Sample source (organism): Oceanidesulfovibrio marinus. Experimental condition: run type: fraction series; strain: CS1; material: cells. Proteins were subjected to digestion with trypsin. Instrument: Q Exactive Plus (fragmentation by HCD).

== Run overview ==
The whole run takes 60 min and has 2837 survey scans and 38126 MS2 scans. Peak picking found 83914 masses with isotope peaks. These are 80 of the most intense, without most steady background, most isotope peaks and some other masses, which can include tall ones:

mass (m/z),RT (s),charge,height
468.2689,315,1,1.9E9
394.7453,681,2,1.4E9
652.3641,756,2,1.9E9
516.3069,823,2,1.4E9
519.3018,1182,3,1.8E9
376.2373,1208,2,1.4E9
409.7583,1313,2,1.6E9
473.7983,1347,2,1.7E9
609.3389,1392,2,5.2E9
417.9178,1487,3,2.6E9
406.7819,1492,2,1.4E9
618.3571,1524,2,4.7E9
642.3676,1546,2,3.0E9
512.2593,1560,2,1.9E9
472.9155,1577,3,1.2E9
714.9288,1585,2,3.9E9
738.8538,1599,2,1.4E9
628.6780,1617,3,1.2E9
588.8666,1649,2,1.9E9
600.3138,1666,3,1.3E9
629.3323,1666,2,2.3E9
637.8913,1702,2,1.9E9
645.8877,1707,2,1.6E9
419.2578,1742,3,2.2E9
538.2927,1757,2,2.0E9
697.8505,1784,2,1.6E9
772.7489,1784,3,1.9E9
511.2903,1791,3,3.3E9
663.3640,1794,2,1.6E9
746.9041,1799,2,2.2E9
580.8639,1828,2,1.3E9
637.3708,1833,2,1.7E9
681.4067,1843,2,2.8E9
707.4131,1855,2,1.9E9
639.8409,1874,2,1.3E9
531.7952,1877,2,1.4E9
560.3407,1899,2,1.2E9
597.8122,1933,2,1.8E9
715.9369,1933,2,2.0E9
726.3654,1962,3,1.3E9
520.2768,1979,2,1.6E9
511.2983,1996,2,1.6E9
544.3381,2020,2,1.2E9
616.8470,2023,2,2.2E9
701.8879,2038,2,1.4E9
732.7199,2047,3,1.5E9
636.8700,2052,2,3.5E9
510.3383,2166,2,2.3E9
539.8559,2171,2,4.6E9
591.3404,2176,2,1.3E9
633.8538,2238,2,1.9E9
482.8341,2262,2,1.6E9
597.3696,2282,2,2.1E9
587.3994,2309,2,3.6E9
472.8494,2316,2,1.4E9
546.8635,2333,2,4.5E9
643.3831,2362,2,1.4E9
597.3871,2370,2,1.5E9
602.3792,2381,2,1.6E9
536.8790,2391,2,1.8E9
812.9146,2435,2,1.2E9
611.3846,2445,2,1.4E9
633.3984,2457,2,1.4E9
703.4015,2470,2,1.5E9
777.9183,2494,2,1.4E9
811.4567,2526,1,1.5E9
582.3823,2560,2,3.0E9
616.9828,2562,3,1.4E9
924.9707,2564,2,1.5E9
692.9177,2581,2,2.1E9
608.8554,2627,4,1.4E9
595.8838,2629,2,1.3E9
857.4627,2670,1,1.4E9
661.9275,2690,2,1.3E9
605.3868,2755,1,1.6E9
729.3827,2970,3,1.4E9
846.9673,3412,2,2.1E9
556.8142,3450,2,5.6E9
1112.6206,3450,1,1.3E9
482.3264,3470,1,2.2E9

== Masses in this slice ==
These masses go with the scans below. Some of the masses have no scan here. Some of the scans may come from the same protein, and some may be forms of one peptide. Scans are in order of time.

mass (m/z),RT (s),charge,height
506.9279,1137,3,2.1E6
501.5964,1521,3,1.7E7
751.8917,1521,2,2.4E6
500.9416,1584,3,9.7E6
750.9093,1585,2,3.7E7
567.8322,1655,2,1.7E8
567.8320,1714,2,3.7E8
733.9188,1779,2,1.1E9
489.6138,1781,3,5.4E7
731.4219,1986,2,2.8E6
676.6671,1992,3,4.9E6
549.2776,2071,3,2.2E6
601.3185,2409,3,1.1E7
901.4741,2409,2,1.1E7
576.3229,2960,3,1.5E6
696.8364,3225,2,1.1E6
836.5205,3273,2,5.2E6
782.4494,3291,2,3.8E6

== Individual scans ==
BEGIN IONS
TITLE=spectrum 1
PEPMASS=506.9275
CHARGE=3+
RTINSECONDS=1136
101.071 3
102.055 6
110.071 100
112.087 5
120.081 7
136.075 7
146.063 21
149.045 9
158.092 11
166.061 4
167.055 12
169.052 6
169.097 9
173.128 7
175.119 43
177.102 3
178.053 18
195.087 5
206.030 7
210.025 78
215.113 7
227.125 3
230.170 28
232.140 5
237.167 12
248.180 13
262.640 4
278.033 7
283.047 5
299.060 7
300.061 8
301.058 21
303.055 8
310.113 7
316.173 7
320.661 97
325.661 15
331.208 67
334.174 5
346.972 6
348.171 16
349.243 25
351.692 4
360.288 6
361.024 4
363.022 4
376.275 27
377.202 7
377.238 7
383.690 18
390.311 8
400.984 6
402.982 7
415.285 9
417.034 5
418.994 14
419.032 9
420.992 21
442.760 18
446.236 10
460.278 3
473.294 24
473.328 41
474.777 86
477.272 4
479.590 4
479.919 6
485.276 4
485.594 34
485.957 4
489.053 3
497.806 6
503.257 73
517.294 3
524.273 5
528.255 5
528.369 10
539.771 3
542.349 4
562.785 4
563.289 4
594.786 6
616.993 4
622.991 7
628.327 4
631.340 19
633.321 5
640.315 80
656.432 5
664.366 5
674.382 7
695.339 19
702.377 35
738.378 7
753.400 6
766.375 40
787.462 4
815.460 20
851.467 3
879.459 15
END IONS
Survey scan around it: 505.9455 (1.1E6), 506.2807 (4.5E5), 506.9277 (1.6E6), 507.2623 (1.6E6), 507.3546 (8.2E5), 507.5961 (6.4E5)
Possible sequences:
1. (tmt)-FM(ox)GNAIHGDVGR (99%)
Fragment matches: 110.071 [Imm-H], 112.087 [Imm-R-NH3], 120.081 [Imm-F], 158.092 [y1-NH3], 175.119 [y1], 195.087 [HG internal], 215.113 [y2-NH3], 230.170 [whole tag], 232.140 [y2], 310.113 [HGD internal], 320.661 [y6 2+], 331.208 [y3], 349.243 [a1], 377.202 [y7 2+], 377.238 [b1], 446.236 [y4], 460.278 [b2-CH4SO], 485.594 [prec-CH4SO 3+], 503.257 [y5], 517.294 [b3-CH4SO], 524.273 [b2], 563.289 [b3-H2O], 594.786 [b9 2+], 631.340 [b4-CH4SO], 640.315 [y6], 695.339 [b4], 702.377 [b5-CH4SO], 738.378 [a5], 753.400 [y7], 766.375 [b5], 815.460 [b6-CH4SO], 851.467 [a6], 879.459 [b6]

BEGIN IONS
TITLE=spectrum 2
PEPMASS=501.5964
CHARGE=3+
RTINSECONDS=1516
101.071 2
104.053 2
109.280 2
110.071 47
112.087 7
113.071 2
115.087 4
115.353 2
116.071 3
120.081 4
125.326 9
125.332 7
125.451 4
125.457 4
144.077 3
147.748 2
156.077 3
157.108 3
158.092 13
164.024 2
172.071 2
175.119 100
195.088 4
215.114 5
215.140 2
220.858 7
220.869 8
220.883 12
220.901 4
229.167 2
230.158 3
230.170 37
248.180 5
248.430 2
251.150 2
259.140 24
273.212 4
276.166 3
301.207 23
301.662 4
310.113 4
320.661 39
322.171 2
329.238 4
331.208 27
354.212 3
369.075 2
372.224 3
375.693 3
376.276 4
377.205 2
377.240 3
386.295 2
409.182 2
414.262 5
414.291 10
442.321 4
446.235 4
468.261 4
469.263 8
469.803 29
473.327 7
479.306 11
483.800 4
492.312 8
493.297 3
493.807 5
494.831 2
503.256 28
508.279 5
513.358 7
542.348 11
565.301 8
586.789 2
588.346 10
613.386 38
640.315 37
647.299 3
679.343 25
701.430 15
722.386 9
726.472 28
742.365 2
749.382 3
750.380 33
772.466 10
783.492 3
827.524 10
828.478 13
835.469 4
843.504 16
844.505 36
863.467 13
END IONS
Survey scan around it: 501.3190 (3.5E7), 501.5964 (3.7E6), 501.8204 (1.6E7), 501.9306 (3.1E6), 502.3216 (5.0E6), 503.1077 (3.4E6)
Compared with scan 1, the neutral mass is about 15.99 Da lighter. Shared peaks include that scan's b1, y1, y3, y4, y5, y6, y6 2+ and y7 2+. Moved by the same mass, divided by the ion's charge: that scan's b2 to 508.279, b4 to 679.343, b5 to 750.380, b6 to 863.467, b9 2+ to 586.789.
Possible sequences:
1. (tmt)-FMGNAIHGDVGR (99%)
Fragment matches: 104.053 [Imm-M], 110.071 [Imm-H], 112.087 [Imm-R-NH3], 120.081 [Imm-F], 144.077 [GN-CO internal], 157.108 [y1-H2O], 158.092 [y1-NH3], 172.071 [GN internal], 175.119 [y1], 195.088 [HG internal], 215.114 [y2-NH3], 230.170 [whole tag], 251.150 [IH internal], 310.113 [HGD internal], 320.661 [y6 2+], 331.208 [y3], 377.205 [y7 2+], 377.240 [b1], 409.182 [HGDV internal], 446.235 [y4], 503.256 [y5], 508.279 [b2], 565.301 [b3], 586.789 [b9 2+], 640.315 [y6], 679.343 [b4], 722.386 [a5], 750.380 [b5], 835.469 [a6], 863.467 [b6]

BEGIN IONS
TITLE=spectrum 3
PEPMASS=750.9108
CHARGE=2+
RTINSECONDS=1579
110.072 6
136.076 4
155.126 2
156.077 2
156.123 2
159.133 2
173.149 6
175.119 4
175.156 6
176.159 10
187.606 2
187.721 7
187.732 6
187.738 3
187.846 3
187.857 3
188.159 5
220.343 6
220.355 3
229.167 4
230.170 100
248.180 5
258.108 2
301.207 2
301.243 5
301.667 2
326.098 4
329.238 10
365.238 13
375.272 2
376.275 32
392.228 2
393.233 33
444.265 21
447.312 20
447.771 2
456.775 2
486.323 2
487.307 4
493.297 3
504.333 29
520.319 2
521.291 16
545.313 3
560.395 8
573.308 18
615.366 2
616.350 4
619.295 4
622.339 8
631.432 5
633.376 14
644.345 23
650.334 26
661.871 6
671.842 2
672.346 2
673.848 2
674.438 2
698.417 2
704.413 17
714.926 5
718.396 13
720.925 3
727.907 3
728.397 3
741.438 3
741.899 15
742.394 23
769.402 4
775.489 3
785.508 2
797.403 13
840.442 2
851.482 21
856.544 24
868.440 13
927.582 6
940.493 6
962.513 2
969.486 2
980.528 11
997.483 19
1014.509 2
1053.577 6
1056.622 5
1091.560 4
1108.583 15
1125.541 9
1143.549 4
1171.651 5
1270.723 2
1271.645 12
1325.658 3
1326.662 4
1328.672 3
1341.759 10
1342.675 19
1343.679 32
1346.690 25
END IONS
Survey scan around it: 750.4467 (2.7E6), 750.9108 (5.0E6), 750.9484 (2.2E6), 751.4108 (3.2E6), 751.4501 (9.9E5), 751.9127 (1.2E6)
Possible sequences:
1. (tmt)-YQEFAEQK(tmt) (99%)
Fragment matches: 136.076 [Imm-Y], 230.170 [whole tag], 365.238 [a1], 376.275 [y1], 393.233 [b1], 486.323 [y2-H2O], 487.307 [y2-NH3], 493.297 [a2], 504.333 [y2], 521.291 [b2], 615.366 [y3-H2O], 616.350 [y3-NH3], 622.339 [a3], 633.376 [y3], 650.334 [b3], 704.413 [y4], 741.899 [prec-H2O 2+], 742.394 [prec-NH3 2+], 769.402 [a4], 797.403 [b4], 840.442 [a5], 851.482 [y5], 868.440 [b5], 962.513 [y6-H2O], 969.486 [a6], 980.528 [y6], 997.483 [b6], 1091.560 [y7-NH3], 1108.583 [y7], 1125.541 [b7]

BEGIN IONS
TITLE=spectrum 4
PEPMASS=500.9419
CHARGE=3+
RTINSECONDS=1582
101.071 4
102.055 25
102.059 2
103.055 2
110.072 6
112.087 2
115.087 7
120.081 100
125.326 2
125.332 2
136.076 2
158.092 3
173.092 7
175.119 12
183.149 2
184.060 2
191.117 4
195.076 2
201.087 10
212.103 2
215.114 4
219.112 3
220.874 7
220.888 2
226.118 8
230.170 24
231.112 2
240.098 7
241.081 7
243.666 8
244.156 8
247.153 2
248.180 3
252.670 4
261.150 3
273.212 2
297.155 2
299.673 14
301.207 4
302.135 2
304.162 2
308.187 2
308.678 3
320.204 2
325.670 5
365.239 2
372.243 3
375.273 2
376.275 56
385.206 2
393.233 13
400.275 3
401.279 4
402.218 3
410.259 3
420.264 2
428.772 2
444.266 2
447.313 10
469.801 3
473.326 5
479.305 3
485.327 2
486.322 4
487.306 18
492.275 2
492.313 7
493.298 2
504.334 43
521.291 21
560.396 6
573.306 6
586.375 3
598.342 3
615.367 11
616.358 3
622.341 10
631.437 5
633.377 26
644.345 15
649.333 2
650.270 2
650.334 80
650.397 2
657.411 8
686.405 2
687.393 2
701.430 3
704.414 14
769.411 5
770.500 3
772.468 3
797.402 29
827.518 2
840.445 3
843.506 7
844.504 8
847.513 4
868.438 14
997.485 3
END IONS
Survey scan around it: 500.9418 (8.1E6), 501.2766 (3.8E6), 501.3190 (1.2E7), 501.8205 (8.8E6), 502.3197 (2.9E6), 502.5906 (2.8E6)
The same neutral mass as scan 3, at another charge and at about the same time. Recurring here: scan 3's b3, b4, b5, b6, y1, y2, y3 and y4.
Possible sequences:
1. (tmt)-YQEFAEQK(tmt) (99%)
Fragment matches: 101.071 [Imm-Q], 102.055 [Imm-E], 120.081 [Imm-F], 136.076 [Imm-Y], 173.092 [AE-CO internal], 191.117 [FA-CO internal], 201.087 [AE internal], 219.112 [FA internal], 230.170 [whole tag], 244.156 [y2-NH3 2+], 252.670 [y2 2+], 308.187 [y3-H2O 2+], 308.678 [y3-NH3 2+], 365.239 [a1], 376.275 [y1], 393.233 [b1], 486.322 [y2-H2O], 487.306 [y2-NH3], 493.298 [a2], 504.334 [y2], 521.291 [b2], 615.367 [y3-H2O], 622.341 [a3], 633.377 [y3], 650.334 [b3], 686.405 [y4-H2O], 687.393 [y4-NH3], 704.414 [y4], 769.411 [a4], 797.402 [b4], 840.445 [a5], 868.438 [b5], 997.485 [b6]

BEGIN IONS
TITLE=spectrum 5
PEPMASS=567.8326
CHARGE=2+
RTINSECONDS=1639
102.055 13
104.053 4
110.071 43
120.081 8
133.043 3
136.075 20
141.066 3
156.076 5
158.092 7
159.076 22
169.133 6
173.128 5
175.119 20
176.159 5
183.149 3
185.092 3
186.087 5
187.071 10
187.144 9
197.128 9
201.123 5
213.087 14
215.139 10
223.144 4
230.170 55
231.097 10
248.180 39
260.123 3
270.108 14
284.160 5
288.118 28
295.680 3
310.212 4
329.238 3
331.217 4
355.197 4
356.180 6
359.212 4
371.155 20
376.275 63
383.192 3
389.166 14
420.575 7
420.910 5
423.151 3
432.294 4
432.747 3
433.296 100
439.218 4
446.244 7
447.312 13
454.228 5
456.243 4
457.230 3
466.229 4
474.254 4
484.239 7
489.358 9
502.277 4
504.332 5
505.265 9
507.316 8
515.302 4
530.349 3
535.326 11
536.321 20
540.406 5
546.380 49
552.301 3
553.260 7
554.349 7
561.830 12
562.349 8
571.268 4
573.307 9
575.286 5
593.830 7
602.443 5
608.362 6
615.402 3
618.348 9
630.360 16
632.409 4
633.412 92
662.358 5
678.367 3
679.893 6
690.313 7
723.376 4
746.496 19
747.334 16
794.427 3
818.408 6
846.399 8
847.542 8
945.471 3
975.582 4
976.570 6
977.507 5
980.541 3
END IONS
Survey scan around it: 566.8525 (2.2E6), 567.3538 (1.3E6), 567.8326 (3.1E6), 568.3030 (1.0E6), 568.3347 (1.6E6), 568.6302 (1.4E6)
Possible sequences:
1. TGETLSLGK(tmt) (99%)
Fragment matches: 102.055 [Imm-E], 141.066 [b2-H2O], 159.076 [b2], 173.128 [LS-CO internal], 187.071 [GE internal], 187.144 [TL-CO internal], 197.128 [TL-H2O internal], 201.123 [LS internal], 213.087 [ET-H2O internal], 215.139 [TL internal], 230.170 [whole tag], 231.097 [ET internal], 260.123 [a3], 270.108 [b3-H2O], 288.118 [b3], 371.155 [b4-H2O], 376.275 [y1], 389.166 [b4], 433.296 [y2], 484.239 [b5-H2O], 546.380 [y3], 571.268 [b6-H2O], 615.402 [y4-H2O], 633.412 [y4], 746.496 [y5], 847.542 [y6]

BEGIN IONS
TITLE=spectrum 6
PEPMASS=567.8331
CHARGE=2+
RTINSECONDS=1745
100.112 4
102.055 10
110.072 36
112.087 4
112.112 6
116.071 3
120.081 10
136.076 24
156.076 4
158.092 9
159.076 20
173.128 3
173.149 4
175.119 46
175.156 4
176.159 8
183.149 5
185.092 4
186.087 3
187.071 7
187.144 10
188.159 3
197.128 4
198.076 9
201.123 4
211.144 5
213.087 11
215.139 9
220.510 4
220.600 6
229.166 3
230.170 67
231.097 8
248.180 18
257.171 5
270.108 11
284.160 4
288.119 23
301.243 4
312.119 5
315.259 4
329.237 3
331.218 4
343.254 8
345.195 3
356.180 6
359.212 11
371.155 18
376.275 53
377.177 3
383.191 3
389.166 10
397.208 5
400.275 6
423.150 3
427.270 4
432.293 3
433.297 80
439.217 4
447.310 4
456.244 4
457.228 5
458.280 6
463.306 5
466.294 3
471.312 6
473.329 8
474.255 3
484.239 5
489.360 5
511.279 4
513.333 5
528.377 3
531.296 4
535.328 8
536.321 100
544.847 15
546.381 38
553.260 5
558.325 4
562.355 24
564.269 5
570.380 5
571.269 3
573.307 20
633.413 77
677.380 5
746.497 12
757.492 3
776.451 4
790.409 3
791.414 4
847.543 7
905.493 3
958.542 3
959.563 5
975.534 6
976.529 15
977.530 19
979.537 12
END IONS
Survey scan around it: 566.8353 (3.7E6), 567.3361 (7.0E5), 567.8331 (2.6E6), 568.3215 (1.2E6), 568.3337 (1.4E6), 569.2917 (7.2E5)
The same precursor as scan 5, but 2 min later. Recurring here: scan 5's b3, b4, y1, y2, y3, y4, y5 and y6.
Possible sequences:
1. TGETLSLGK(tmt) (99%)
Fragment matches: 102.055 [Imm-E], 159.076 [b2], 230.170 [whole tag], 270.108 [b3-H2O], 288.119 [b3], 371.155 [b4-H2O], 376.275 [y1], 389.166 [b4], 433.297 [y2], 484.239 [b5-H2O], 546.381 [y3], 571.269 [b6-H2O], 633.413 [y4], 746.497 [y5], 847.543 [y6], 959.563 [y7-NH3]

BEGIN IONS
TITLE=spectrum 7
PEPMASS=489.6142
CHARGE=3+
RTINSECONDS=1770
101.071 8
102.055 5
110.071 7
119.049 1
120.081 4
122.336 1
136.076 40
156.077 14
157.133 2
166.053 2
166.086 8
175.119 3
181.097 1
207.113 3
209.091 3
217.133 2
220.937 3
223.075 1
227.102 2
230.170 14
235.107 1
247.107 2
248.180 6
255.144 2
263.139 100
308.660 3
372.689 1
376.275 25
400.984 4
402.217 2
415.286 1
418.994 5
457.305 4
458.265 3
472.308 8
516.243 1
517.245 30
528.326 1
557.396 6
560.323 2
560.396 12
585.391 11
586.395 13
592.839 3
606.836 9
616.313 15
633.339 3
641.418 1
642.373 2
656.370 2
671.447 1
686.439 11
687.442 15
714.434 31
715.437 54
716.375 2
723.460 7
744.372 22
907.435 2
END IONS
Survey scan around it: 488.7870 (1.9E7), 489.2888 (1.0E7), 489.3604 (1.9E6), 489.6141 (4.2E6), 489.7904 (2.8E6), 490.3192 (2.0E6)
Possible sequences:
1. (tmt)-GDDVQYALK(tmt) (99%)
Fragment matches: 101.071 [Imm-Q], 136.076 [Imm-Y], 230.170 [whole tag], 376.275 [y1], 402.217 [b2], 517.245 [b3], 560.396 [y3], 616.313 [b4], 716.375 [a5], 723.460 [y4], 744.372 [b5], 907.435 [b6]

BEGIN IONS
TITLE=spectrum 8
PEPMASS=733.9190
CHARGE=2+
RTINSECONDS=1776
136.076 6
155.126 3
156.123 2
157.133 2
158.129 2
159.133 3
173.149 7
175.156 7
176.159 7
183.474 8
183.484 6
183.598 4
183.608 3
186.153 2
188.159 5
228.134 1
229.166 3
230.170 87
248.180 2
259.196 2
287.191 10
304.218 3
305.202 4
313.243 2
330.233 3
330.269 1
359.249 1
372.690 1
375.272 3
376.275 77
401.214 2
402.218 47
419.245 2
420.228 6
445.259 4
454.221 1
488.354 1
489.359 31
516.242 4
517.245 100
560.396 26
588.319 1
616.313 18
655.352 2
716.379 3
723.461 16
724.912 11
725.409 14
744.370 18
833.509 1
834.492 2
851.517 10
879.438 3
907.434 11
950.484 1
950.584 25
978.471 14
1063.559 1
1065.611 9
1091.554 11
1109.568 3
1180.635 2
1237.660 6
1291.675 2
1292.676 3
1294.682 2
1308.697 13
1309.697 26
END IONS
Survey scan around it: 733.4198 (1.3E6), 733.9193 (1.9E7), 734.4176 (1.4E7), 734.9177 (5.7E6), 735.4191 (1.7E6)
The same neutral mass as scan 7, at another charge and at about the same time. The peaks in common include scan 7's b2, b3, b4, b5, b6, y1, y3 and y4.
Possible sequences:
1. (tmt)-GDDVQYALK(tmt) (99%)
Fragment matches: 136.076 [Imm-Y], 228.134 [VQ internal], 230.170 [whole tag], 259.196 [a1], 287.191 [b1], 359.249 [y1-NH3], 376.275 [y1], 402.218 [b2], 489.359 [y2], 517.245 [b3], 560.396 [y3], 588.319 [a4], 616.313 [b4], 716.379 [a5], 723.461 [y4], 724.912 [prec-H2O 2+], 725.409 [prec-NH3 2+], 744.370 [b5], 834.492 [y5-NH3], 851.517 [y5], 879.438 [a6], 907.434 [b6], 950.584 [y6], 978.471 [b7], 1063.559 [a8], 1065.611 [y7], 1091.554 [b8], 1180.635 [y8]

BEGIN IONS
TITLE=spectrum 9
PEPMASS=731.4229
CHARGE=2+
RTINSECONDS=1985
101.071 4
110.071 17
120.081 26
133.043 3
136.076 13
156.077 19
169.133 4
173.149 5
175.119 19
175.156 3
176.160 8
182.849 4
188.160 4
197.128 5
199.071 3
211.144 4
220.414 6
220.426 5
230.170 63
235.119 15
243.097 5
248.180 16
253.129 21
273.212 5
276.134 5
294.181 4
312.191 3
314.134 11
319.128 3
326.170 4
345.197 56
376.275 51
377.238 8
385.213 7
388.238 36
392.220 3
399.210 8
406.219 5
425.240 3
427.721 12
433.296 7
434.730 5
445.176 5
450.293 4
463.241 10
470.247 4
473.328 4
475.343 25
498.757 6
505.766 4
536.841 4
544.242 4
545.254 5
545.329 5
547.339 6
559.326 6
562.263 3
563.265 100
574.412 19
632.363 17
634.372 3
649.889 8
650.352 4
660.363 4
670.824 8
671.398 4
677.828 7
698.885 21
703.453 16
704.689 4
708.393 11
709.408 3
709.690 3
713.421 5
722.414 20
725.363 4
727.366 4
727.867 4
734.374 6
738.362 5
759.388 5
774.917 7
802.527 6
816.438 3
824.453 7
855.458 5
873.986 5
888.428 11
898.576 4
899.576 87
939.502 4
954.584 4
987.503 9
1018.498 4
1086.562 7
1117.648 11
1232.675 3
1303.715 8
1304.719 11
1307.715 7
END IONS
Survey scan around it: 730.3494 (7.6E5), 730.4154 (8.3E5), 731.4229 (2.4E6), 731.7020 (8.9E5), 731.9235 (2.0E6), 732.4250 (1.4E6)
Possible sequences:
1. (tmt)-DW(diox)PVEVVK(tmt) (90%)
Fragment matches: 169.133 [PV-CO internal], 197.128 [PV internal], 230.170 [whole tag], 326.170 [PVE internal], 345.197 [b1], 376.275 [y1], 425.240 [PVEV internal], 450.293 [y6 2+], 475.343 [y2], 544.242 [W(diox)PVE internal], 545.254 [b2-H2O], 559.326 [y7 2+], 563.265 [b2], 574.412 [y3], 703.453 [y4], 722.414 [prec-H2O 2+], 759.388 [b4], 802.527 [y5], 888.428 [b5], 899.576 [y6], 987.503 [b6], 1086.562 [b7], 1117.648 [y7]

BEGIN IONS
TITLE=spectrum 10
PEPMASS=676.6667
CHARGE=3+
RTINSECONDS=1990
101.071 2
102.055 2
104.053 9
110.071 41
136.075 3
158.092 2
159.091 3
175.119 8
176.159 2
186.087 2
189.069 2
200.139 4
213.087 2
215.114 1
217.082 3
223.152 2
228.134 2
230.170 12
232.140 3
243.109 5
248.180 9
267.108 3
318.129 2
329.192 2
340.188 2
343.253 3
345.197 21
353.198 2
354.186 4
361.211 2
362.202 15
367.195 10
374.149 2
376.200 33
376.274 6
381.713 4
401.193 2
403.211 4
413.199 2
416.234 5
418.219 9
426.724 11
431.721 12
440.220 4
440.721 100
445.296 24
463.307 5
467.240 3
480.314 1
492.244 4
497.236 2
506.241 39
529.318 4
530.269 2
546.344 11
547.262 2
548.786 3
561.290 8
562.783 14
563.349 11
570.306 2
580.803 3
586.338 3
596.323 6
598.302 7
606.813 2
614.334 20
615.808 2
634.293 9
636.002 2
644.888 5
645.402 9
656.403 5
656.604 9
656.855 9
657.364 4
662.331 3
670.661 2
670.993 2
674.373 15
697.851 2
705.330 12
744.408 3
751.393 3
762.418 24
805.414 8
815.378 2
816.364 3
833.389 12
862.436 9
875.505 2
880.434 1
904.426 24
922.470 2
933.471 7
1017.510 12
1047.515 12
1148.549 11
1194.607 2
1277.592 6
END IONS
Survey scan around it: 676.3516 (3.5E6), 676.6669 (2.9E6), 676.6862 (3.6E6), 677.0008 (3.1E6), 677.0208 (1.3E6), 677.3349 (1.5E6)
Possible sequences:
1. (tmt)-N(deam)APTHEMLAQASEWGR (99%)
Fragment matches: 101.071 [Imm-Q], 102.055 [Imm-E], 104.053 [Imm-M], 110.071 [Imm-H], 158.092 [y1-NH3], 159.091 [Imm-W], 175.119 [y1], 215.114 [y2-NH3], 217.082 [SE internal], 230.170 [whole tag], 232.140 [y2], 267.108 [HE internal], 345.197 [b1], 367.195 [b5-H2O 2+], 376.200 [b5 2+], 401.193 [y3-NH3], 416.234 [b2], 418.219 [y3], 431.721 [b6-H2O 2+], 440.721 [b6 2+], 497.236 [b7-H2O 2+], 506.241 [b7 2+], 547.262 [y4], 562.783 [b8 2+], 586.338 [a4], 596.323 [b4-H2O], 598.302 [b9 2+], 614.334 [b4], 634.293 [y5], 662.331 [b10 2+], 670.661 [prec-H2O 3+], 670.993 [prec-NH3 3+], 697.851 [b11 2+], 705.330 [y6], 751.393 [b5], 815.378 [y7-H2O], 816.364 [y7-NH3], 833.389 [y7], 880.434 [b6], 904.426 [y8], 1017.510 [y9], 1148.549 [y10], 1277.592 [y11]

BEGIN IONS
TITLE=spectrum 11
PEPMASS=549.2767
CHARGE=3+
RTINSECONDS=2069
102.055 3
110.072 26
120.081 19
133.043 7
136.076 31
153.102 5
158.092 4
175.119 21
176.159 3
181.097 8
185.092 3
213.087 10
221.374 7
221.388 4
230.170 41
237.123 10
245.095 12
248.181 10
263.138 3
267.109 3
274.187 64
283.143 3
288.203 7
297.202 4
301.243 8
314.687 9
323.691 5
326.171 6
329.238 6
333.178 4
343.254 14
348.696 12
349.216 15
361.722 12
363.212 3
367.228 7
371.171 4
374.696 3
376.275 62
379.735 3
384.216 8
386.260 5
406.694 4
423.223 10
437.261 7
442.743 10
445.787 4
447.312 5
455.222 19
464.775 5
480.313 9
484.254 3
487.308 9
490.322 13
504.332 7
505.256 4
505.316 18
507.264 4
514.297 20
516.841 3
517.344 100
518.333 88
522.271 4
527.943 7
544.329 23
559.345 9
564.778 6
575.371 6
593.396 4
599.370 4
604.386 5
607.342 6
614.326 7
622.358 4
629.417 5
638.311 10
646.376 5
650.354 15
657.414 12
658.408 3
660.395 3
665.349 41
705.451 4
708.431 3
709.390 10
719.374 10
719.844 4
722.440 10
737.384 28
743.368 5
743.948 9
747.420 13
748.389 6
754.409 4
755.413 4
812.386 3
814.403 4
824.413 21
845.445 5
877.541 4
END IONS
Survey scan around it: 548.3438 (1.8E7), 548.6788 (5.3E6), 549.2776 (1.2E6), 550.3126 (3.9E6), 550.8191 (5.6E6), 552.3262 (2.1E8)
Possible sequences:
1. (tmt)-IFC(cam)SPM(ox)C(cam)EK(tmt) (99%)
Fragment matches: 102.055 [Imm-E], 120.081 [Imm-F], 133.043 [Imm-C(cam)], 230.170 [whole tag], 333.178 [y3 2+], 343.254 [b1], 374.696 [y4-CH4SO 2+], 376.275 [y1], 406.694 [y4 2+], 423.223 [y5-CH4SO 2+], 455.222 [y5 2+], 487.308 [y2-H2O], 490.322 [b2], 505.316 [y2], 527.943 [prec-CH4SO 3+], 622.358 [a3], 650.354 [b3], 665.349 [y3], 709.390 [a4], 719.374 [b4-H2O], 737.384 [b4], 748.389 [y4-CH4SO], 812.386 [y4]
Probably mixed in: (tmt)-GVTGLTYFDEHGDAQK(tmt), charge 4, m/z 549.79; its peaks: 386.260 [b2], 504.332 [y2], 544.329 [b4], 575.371 [y3], 657.414 [b5], 747.420 [y5]

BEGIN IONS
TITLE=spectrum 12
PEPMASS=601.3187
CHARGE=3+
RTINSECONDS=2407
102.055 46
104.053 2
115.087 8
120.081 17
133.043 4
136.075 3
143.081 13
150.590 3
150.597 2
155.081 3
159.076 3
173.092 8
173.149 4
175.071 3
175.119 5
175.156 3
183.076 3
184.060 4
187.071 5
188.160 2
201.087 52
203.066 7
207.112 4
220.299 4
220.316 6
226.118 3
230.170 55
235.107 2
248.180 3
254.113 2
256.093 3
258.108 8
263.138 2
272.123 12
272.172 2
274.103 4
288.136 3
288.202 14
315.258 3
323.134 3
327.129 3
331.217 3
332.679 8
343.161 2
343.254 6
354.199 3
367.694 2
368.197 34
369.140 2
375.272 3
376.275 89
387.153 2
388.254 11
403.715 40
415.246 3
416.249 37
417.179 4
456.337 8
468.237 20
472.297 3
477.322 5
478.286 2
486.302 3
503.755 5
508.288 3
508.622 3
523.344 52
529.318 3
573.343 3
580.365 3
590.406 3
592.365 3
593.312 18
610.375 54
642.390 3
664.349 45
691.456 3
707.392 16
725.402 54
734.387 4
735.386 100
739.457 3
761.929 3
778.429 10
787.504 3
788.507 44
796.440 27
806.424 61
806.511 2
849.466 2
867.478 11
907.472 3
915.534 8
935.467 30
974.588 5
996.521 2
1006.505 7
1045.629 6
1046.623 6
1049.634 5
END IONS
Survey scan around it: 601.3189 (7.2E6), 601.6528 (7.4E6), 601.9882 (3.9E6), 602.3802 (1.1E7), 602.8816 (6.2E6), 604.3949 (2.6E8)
Possible sequences:
1. (tmt)-TFDAAAEAADSFK(tmt) (99%)
Fragment matches: 102.055 [Imm-E], 115.087 [AA-CO internal], 120.081 [Imm-F], 143.081 [AA internal], 159.076 [DA-CO internal], 173.092 [AE-CO internal], 175.071 [DS-CO internal], 183.076 [AE-H2O internal], 187.071 [DA internal], 201.087 [AE internal], 203.066 [DS internal], 207.112 [SF-CO internal], 230.170 [whole tag], 235.107 [SF internal], 254.113 [AAE-H2O internal], 256.093 [ADS-H2O internal], 258.108 [DAA internal], 272.123 [AAE internal], 274.103 [ADS internal], 331.217 [b1], 343.161 [AAAE internal], 354.199 [y4-H2O 2+], 376.275 [y1], 387.153 [EAAD internal], 478.286 [b2], 523.344 [y2], 592.365 [y3-H2O], 593.312 [b3], 610.375 [y3], 664.349 [b4], 707.392 [y4-H2O], 725.402 [y4], 735.386 [b5], 778.429 [y5-H2O], 796.440 [y5], 806.424 [b6], 849.466 [y6-H2O], 867.478 [y6], 907.472 [a7], 935.467 [b7], 996.521 [y7], 1006.505 [b8]

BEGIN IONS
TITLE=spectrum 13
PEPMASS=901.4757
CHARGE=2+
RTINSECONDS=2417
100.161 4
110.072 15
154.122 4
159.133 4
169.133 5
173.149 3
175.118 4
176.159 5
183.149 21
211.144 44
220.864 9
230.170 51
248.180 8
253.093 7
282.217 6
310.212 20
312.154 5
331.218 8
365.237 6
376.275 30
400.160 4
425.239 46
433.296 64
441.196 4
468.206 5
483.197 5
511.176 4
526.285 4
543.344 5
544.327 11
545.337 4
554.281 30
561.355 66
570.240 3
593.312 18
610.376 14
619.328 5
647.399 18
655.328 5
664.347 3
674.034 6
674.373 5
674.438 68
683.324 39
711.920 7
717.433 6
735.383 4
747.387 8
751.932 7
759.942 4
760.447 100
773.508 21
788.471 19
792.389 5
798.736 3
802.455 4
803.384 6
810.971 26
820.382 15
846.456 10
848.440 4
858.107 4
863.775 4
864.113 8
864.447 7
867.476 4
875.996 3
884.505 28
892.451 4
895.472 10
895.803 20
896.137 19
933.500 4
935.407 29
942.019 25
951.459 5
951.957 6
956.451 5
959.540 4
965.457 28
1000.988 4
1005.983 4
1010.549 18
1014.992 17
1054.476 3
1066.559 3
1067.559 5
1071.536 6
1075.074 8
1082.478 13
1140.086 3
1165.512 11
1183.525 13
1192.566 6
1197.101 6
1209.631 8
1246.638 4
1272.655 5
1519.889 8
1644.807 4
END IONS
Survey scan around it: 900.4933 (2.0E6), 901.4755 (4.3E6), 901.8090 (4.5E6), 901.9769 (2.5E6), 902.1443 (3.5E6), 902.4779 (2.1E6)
Same neutral mass as scan 12, in a different charge state and at about the same time. Recurring here: scan 12's b1, b3, b4, b5, y1, y3 and y6.
Possible sequences:
1. (tmt)-TFDAAAEAADSFK(tmt) (90%)
Fragment matches: 230.170 [whole tag], 331.218 [b1], 376.275 [y1], 425.239 [y6-H2O 2+], 593.312 [b3], 610.376 [y3], 664.347 [b4], 735.383 [b5], 867.476 [y6], 1067.559 [y8], 1192.566 [b10], 1209.631 [y10]

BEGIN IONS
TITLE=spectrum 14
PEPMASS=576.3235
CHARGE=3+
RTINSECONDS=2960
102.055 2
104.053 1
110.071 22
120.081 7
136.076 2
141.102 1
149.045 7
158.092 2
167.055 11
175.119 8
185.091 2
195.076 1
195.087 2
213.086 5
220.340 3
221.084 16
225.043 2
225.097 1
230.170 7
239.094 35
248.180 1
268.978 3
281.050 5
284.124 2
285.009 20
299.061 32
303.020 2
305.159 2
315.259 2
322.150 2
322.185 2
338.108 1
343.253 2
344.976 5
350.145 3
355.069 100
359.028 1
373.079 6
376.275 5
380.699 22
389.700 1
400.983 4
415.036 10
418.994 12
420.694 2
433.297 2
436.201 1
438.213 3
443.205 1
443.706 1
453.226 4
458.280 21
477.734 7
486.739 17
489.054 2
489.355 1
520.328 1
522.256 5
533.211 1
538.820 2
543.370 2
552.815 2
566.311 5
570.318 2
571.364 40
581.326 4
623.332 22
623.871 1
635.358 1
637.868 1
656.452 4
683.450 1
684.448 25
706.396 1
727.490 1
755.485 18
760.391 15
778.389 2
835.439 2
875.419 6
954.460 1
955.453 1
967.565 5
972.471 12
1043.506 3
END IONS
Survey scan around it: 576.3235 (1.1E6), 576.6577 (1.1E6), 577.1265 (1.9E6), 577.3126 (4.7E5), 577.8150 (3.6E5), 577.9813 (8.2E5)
Possible sequences:
1. (tmt)-IDLIAPDHGLMFR (99%)
Fragment matches: 104.053 [Imm-M], 110.071 [Imm-H], 120.081 [Imm-F], 158.092 [y1-NH3], 175.119 [y1], 185.091 [PD-CO internal], 195.087 [HG internal], 213.086 [PD internal], 230.170 [whole tag], 284.124 [APD internal], 305.159 [y2-NH3], 315.259 [a1], 322.185 [y2], 343.253 [b1], 350.145 [PDH internal], 380.699 [y6 2+], 436.201 [y3-NH3], 438.213 [y7 2+], 453.226 [y3], 458.280 [b2], 477.734 [y8-H2O 2+], 486.739 [y8 2+], 522.256 [y9 2+], 543.370 [a3], 552.815 [b8 2+], 566.311 [y4], 570.318 [prec-H2O 3+], 571.364 [b3], 581.326 [b9 2+], 623.332 [y5], 637.868 [b10 2+], 656.452 [a4], 684.448 [b4], 727.490 [a5], 755.485 [b5], 760.391 [y6], 875.419 [y7], 954.460 [y8-H2O], 967.565 [b7], 972.471 [y8], 1043.506 [y9]

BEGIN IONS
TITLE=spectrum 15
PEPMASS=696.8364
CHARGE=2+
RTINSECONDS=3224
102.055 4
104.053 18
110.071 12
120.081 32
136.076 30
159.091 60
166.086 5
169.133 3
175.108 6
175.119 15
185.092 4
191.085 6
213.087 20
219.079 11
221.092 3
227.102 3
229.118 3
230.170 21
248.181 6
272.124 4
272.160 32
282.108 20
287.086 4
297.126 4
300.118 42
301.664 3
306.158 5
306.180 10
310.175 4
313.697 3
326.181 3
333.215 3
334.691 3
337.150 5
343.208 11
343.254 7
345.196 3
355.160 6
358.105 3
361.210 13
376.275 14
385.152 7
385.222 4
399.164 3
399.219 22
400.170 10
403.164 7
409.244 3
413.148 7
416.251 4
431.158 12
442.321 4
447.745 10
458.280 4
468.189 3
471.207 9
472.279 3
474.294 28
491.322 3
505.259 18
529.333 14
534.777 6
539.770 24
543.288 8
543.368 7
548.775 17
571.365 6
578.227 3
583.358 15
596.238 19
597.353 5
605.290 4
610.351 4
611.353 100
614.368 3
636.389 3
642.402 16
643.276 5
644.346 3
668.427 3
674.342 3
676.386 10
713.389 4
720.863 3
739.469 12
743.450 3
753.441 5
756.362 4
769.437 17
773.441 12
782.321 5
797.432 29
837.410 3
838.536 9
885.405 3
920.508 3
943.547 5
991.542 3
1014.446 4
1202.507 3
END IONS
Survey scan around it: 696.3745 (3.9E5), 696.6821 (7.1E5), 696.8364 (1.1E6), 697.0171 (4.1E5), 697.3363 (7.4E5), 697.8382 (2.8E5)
Possible sequences:
1. (tmt)-MLHWPDSMF (99%)
Fragment matches: 104.053 [Imm-M], 110.071 [Imm-H], 120.081 [Imm-F], 159.091 [Imm-W], 166.086 [y1], 185.092 [PD-CO internal], 191.085 [SM-CO internal], 213.087 [PD internal], 219.079 [SM internal], 230.170 [whole tag], 282.108 [PDS-H2O internal], 297.126 [y2], 300.118 [PDS internal], 333.215 [a1], 361.210 [b1], 399.164 [WPD internal], 399.219 [b4 2+], 431.158 [PDSM internal], 447.745 [b5 2+], 474.294 [b2], 505.259 [b6 2+], 539.770 [b7-H2O 2+], 548.775 [b7 2+], 578.227 [y5-H2O], 583.358 [a3], 596.238 [y5], 605.290 [b8-H2O 2+], 611.353 [b3], 769.437 [a4], 782.321 [y6], 797.432 [b4], 1014.446 [y8-H2O]

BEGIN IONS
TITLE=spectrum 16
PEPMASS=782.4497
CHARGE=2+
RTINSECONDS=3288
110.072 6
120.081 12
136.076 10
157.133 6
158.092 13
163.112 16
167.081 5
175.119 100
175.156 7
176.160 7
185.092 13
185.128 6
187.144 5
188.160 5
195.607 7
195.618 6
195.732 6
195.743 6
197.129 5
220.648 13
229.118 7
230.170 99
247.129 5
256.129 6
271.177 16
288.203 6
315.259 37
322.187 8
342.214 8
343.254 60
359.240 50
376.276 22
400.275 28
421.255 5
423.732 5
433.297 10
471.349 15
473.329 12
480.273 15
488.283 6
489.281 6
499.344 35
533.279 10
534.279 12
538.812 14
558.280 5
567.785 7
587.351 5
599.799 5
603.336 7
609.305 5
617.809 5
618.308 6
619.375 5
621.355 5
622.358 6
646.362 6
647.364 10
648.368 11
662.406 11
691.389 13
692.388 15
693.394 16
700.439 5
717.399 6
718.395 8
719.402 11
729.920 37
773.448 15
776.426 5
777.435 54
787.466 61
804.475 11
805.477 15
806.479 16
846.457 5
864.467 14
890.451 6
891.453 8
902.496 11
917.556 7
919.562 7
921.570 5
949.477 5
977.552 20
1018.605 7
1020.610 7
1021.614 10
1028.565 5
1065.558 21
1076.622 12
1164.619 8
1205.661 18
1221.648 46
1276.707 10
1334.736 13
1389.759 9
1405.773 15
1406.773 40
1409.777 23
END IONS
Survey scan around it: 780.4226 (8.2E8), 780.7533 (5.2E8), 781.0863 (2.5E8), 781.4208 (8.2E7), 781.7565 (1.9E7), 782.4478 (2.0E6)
Possible sequences:
1. (tmt)-LGVYDSLVEALR (99%)
Fragment matches: 136.076 [Imm-Y], 157.133 [AL-CO internal], 158.092 [y1-NH3], 175.119 [y1], 185.128 [AL internal], 229.118 [VE internal], 230.170 [whole tag], 271.177 [y2-NH3], 288.203 [y2], 315.259 [a1], 342.214 [y3-NH3], 343.254 [b1], 359.240 [y3], 400.275 [b2], 471.349 [a3], 488.283 [y4], 499.344 [b3], 533.279 [y9 2+], 587.351 [y5], 662.406 [b4], 700.439 [y6], 773.448 [prec-H2O 2+], 777.435 [b5], 787.466 [y7], 846.457 [b6-H2O], 864.467 [b6], 902.496 [y8], 977.552 [b7], 1065.558 [y9], 1076.622 [b8], 1164.619 [y10], 1205.661 [b9], 1221.648 [y11], 1276.707 [b10]

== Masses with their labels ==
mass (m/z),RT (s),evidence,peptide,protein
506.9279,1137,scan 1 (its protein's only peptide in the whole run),(tmt)-FM(ox)GNAIHGDVGR,ABC transporter permease (A0A6P1ZBP9) (rests on one peptide)
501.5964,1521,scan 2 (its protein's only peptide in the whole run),(tmt)-FMGNAIHGDVGR,ABC transporter permease (A0A6P1ZBP9) (rests on one peptide)
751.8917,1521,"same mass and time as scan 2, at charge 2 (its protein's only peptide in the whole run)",(tmt)-FMGNAIHGDVGR,ABC transporter permease (A0A6P1ZBP9) (rests on one peptide)
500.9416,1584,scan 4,(tmt)-YQEFAEQK(tmt),FprA family A-type flavoprotein (A0A6P1ZEH7)
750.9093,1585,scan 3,(tmt)-YQEFAEQK(tmt),FprA family A-type flavoprotein (A0A6P1ZEH7)
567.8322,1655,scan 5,TGETLSLGK(tmt),FprA family A-type flavoprotein (A0A6P1ZEH7)
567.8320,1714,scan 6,TGETLSLGK(tmt),FprA family A-type flavoprotein (A0A6P1ZEH7)
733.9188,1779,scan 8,(tmt)-GDDVQYALK(tmt),FprA family A-type flavoprotein (A0A6P1ZEH7)
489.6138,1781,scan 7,(tmt)-GDDVQYALK(tmt),FprA family A-type flavoprotein (A0A6P1ZEH7)
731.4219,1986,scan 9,(tmt)-DW(diox)PVEVVK(tmt),FprA family A-type flavoprotein (A0A6P1ZEH7)
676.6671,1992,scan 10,(tmt)-N(deam)APTHEMLAQASEWGR,FprA family A-type flavoprotein (A0A6P1ZEH7)
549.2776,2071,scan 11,(tmt)-IFC(cam)SPM(ox)C(cam)EK(tmt),FprA family A-type flavoprotein (A0A6P1ZEH7)
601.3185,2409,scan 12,(tmt)-TFDAAAEAADSFK(tmt),SPOR domain-containing protein (A0ABX6NEJ6)
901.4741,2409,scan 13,(tmt)-TFDAAAEAADSFK(tmt),SPOR domain-containing protein (A0ABX6NEJ6)
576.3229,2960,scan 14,(tmt)-IDLIAPDHGLMFR,FprA family A-type flavoprotein (A0A6P1ZEH7)
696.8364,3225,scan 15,(tmt)-MLHWPDSMF,FprA family A-type flavoprotein (A0A6P1ZEH7)
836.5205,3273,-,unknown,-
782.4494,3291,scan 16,(tmt)-LGVYDSLVEALR,SPOR domain-containing protein (A0ABX6NEJ6)

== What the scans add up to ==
- Scans 3, 4, 5, 6, 7, 8, 9, 10, 11, 14 and 15: 8 peptides of FprA family A-type flavoprotein (DQK91_13865, A0A6P1ZEH7). These scans cover residues 101-109, 120-136, 146-154, 221-242, 244-251 and 376-391 of its 403 residues.
- Scans 12, 13 and 16: 2 peptides of SPOR domain-containing protein (E8L03_08835, A0ABX6NEJ6). These scans cover residues 122-133 and 214-226 of its 360 residues.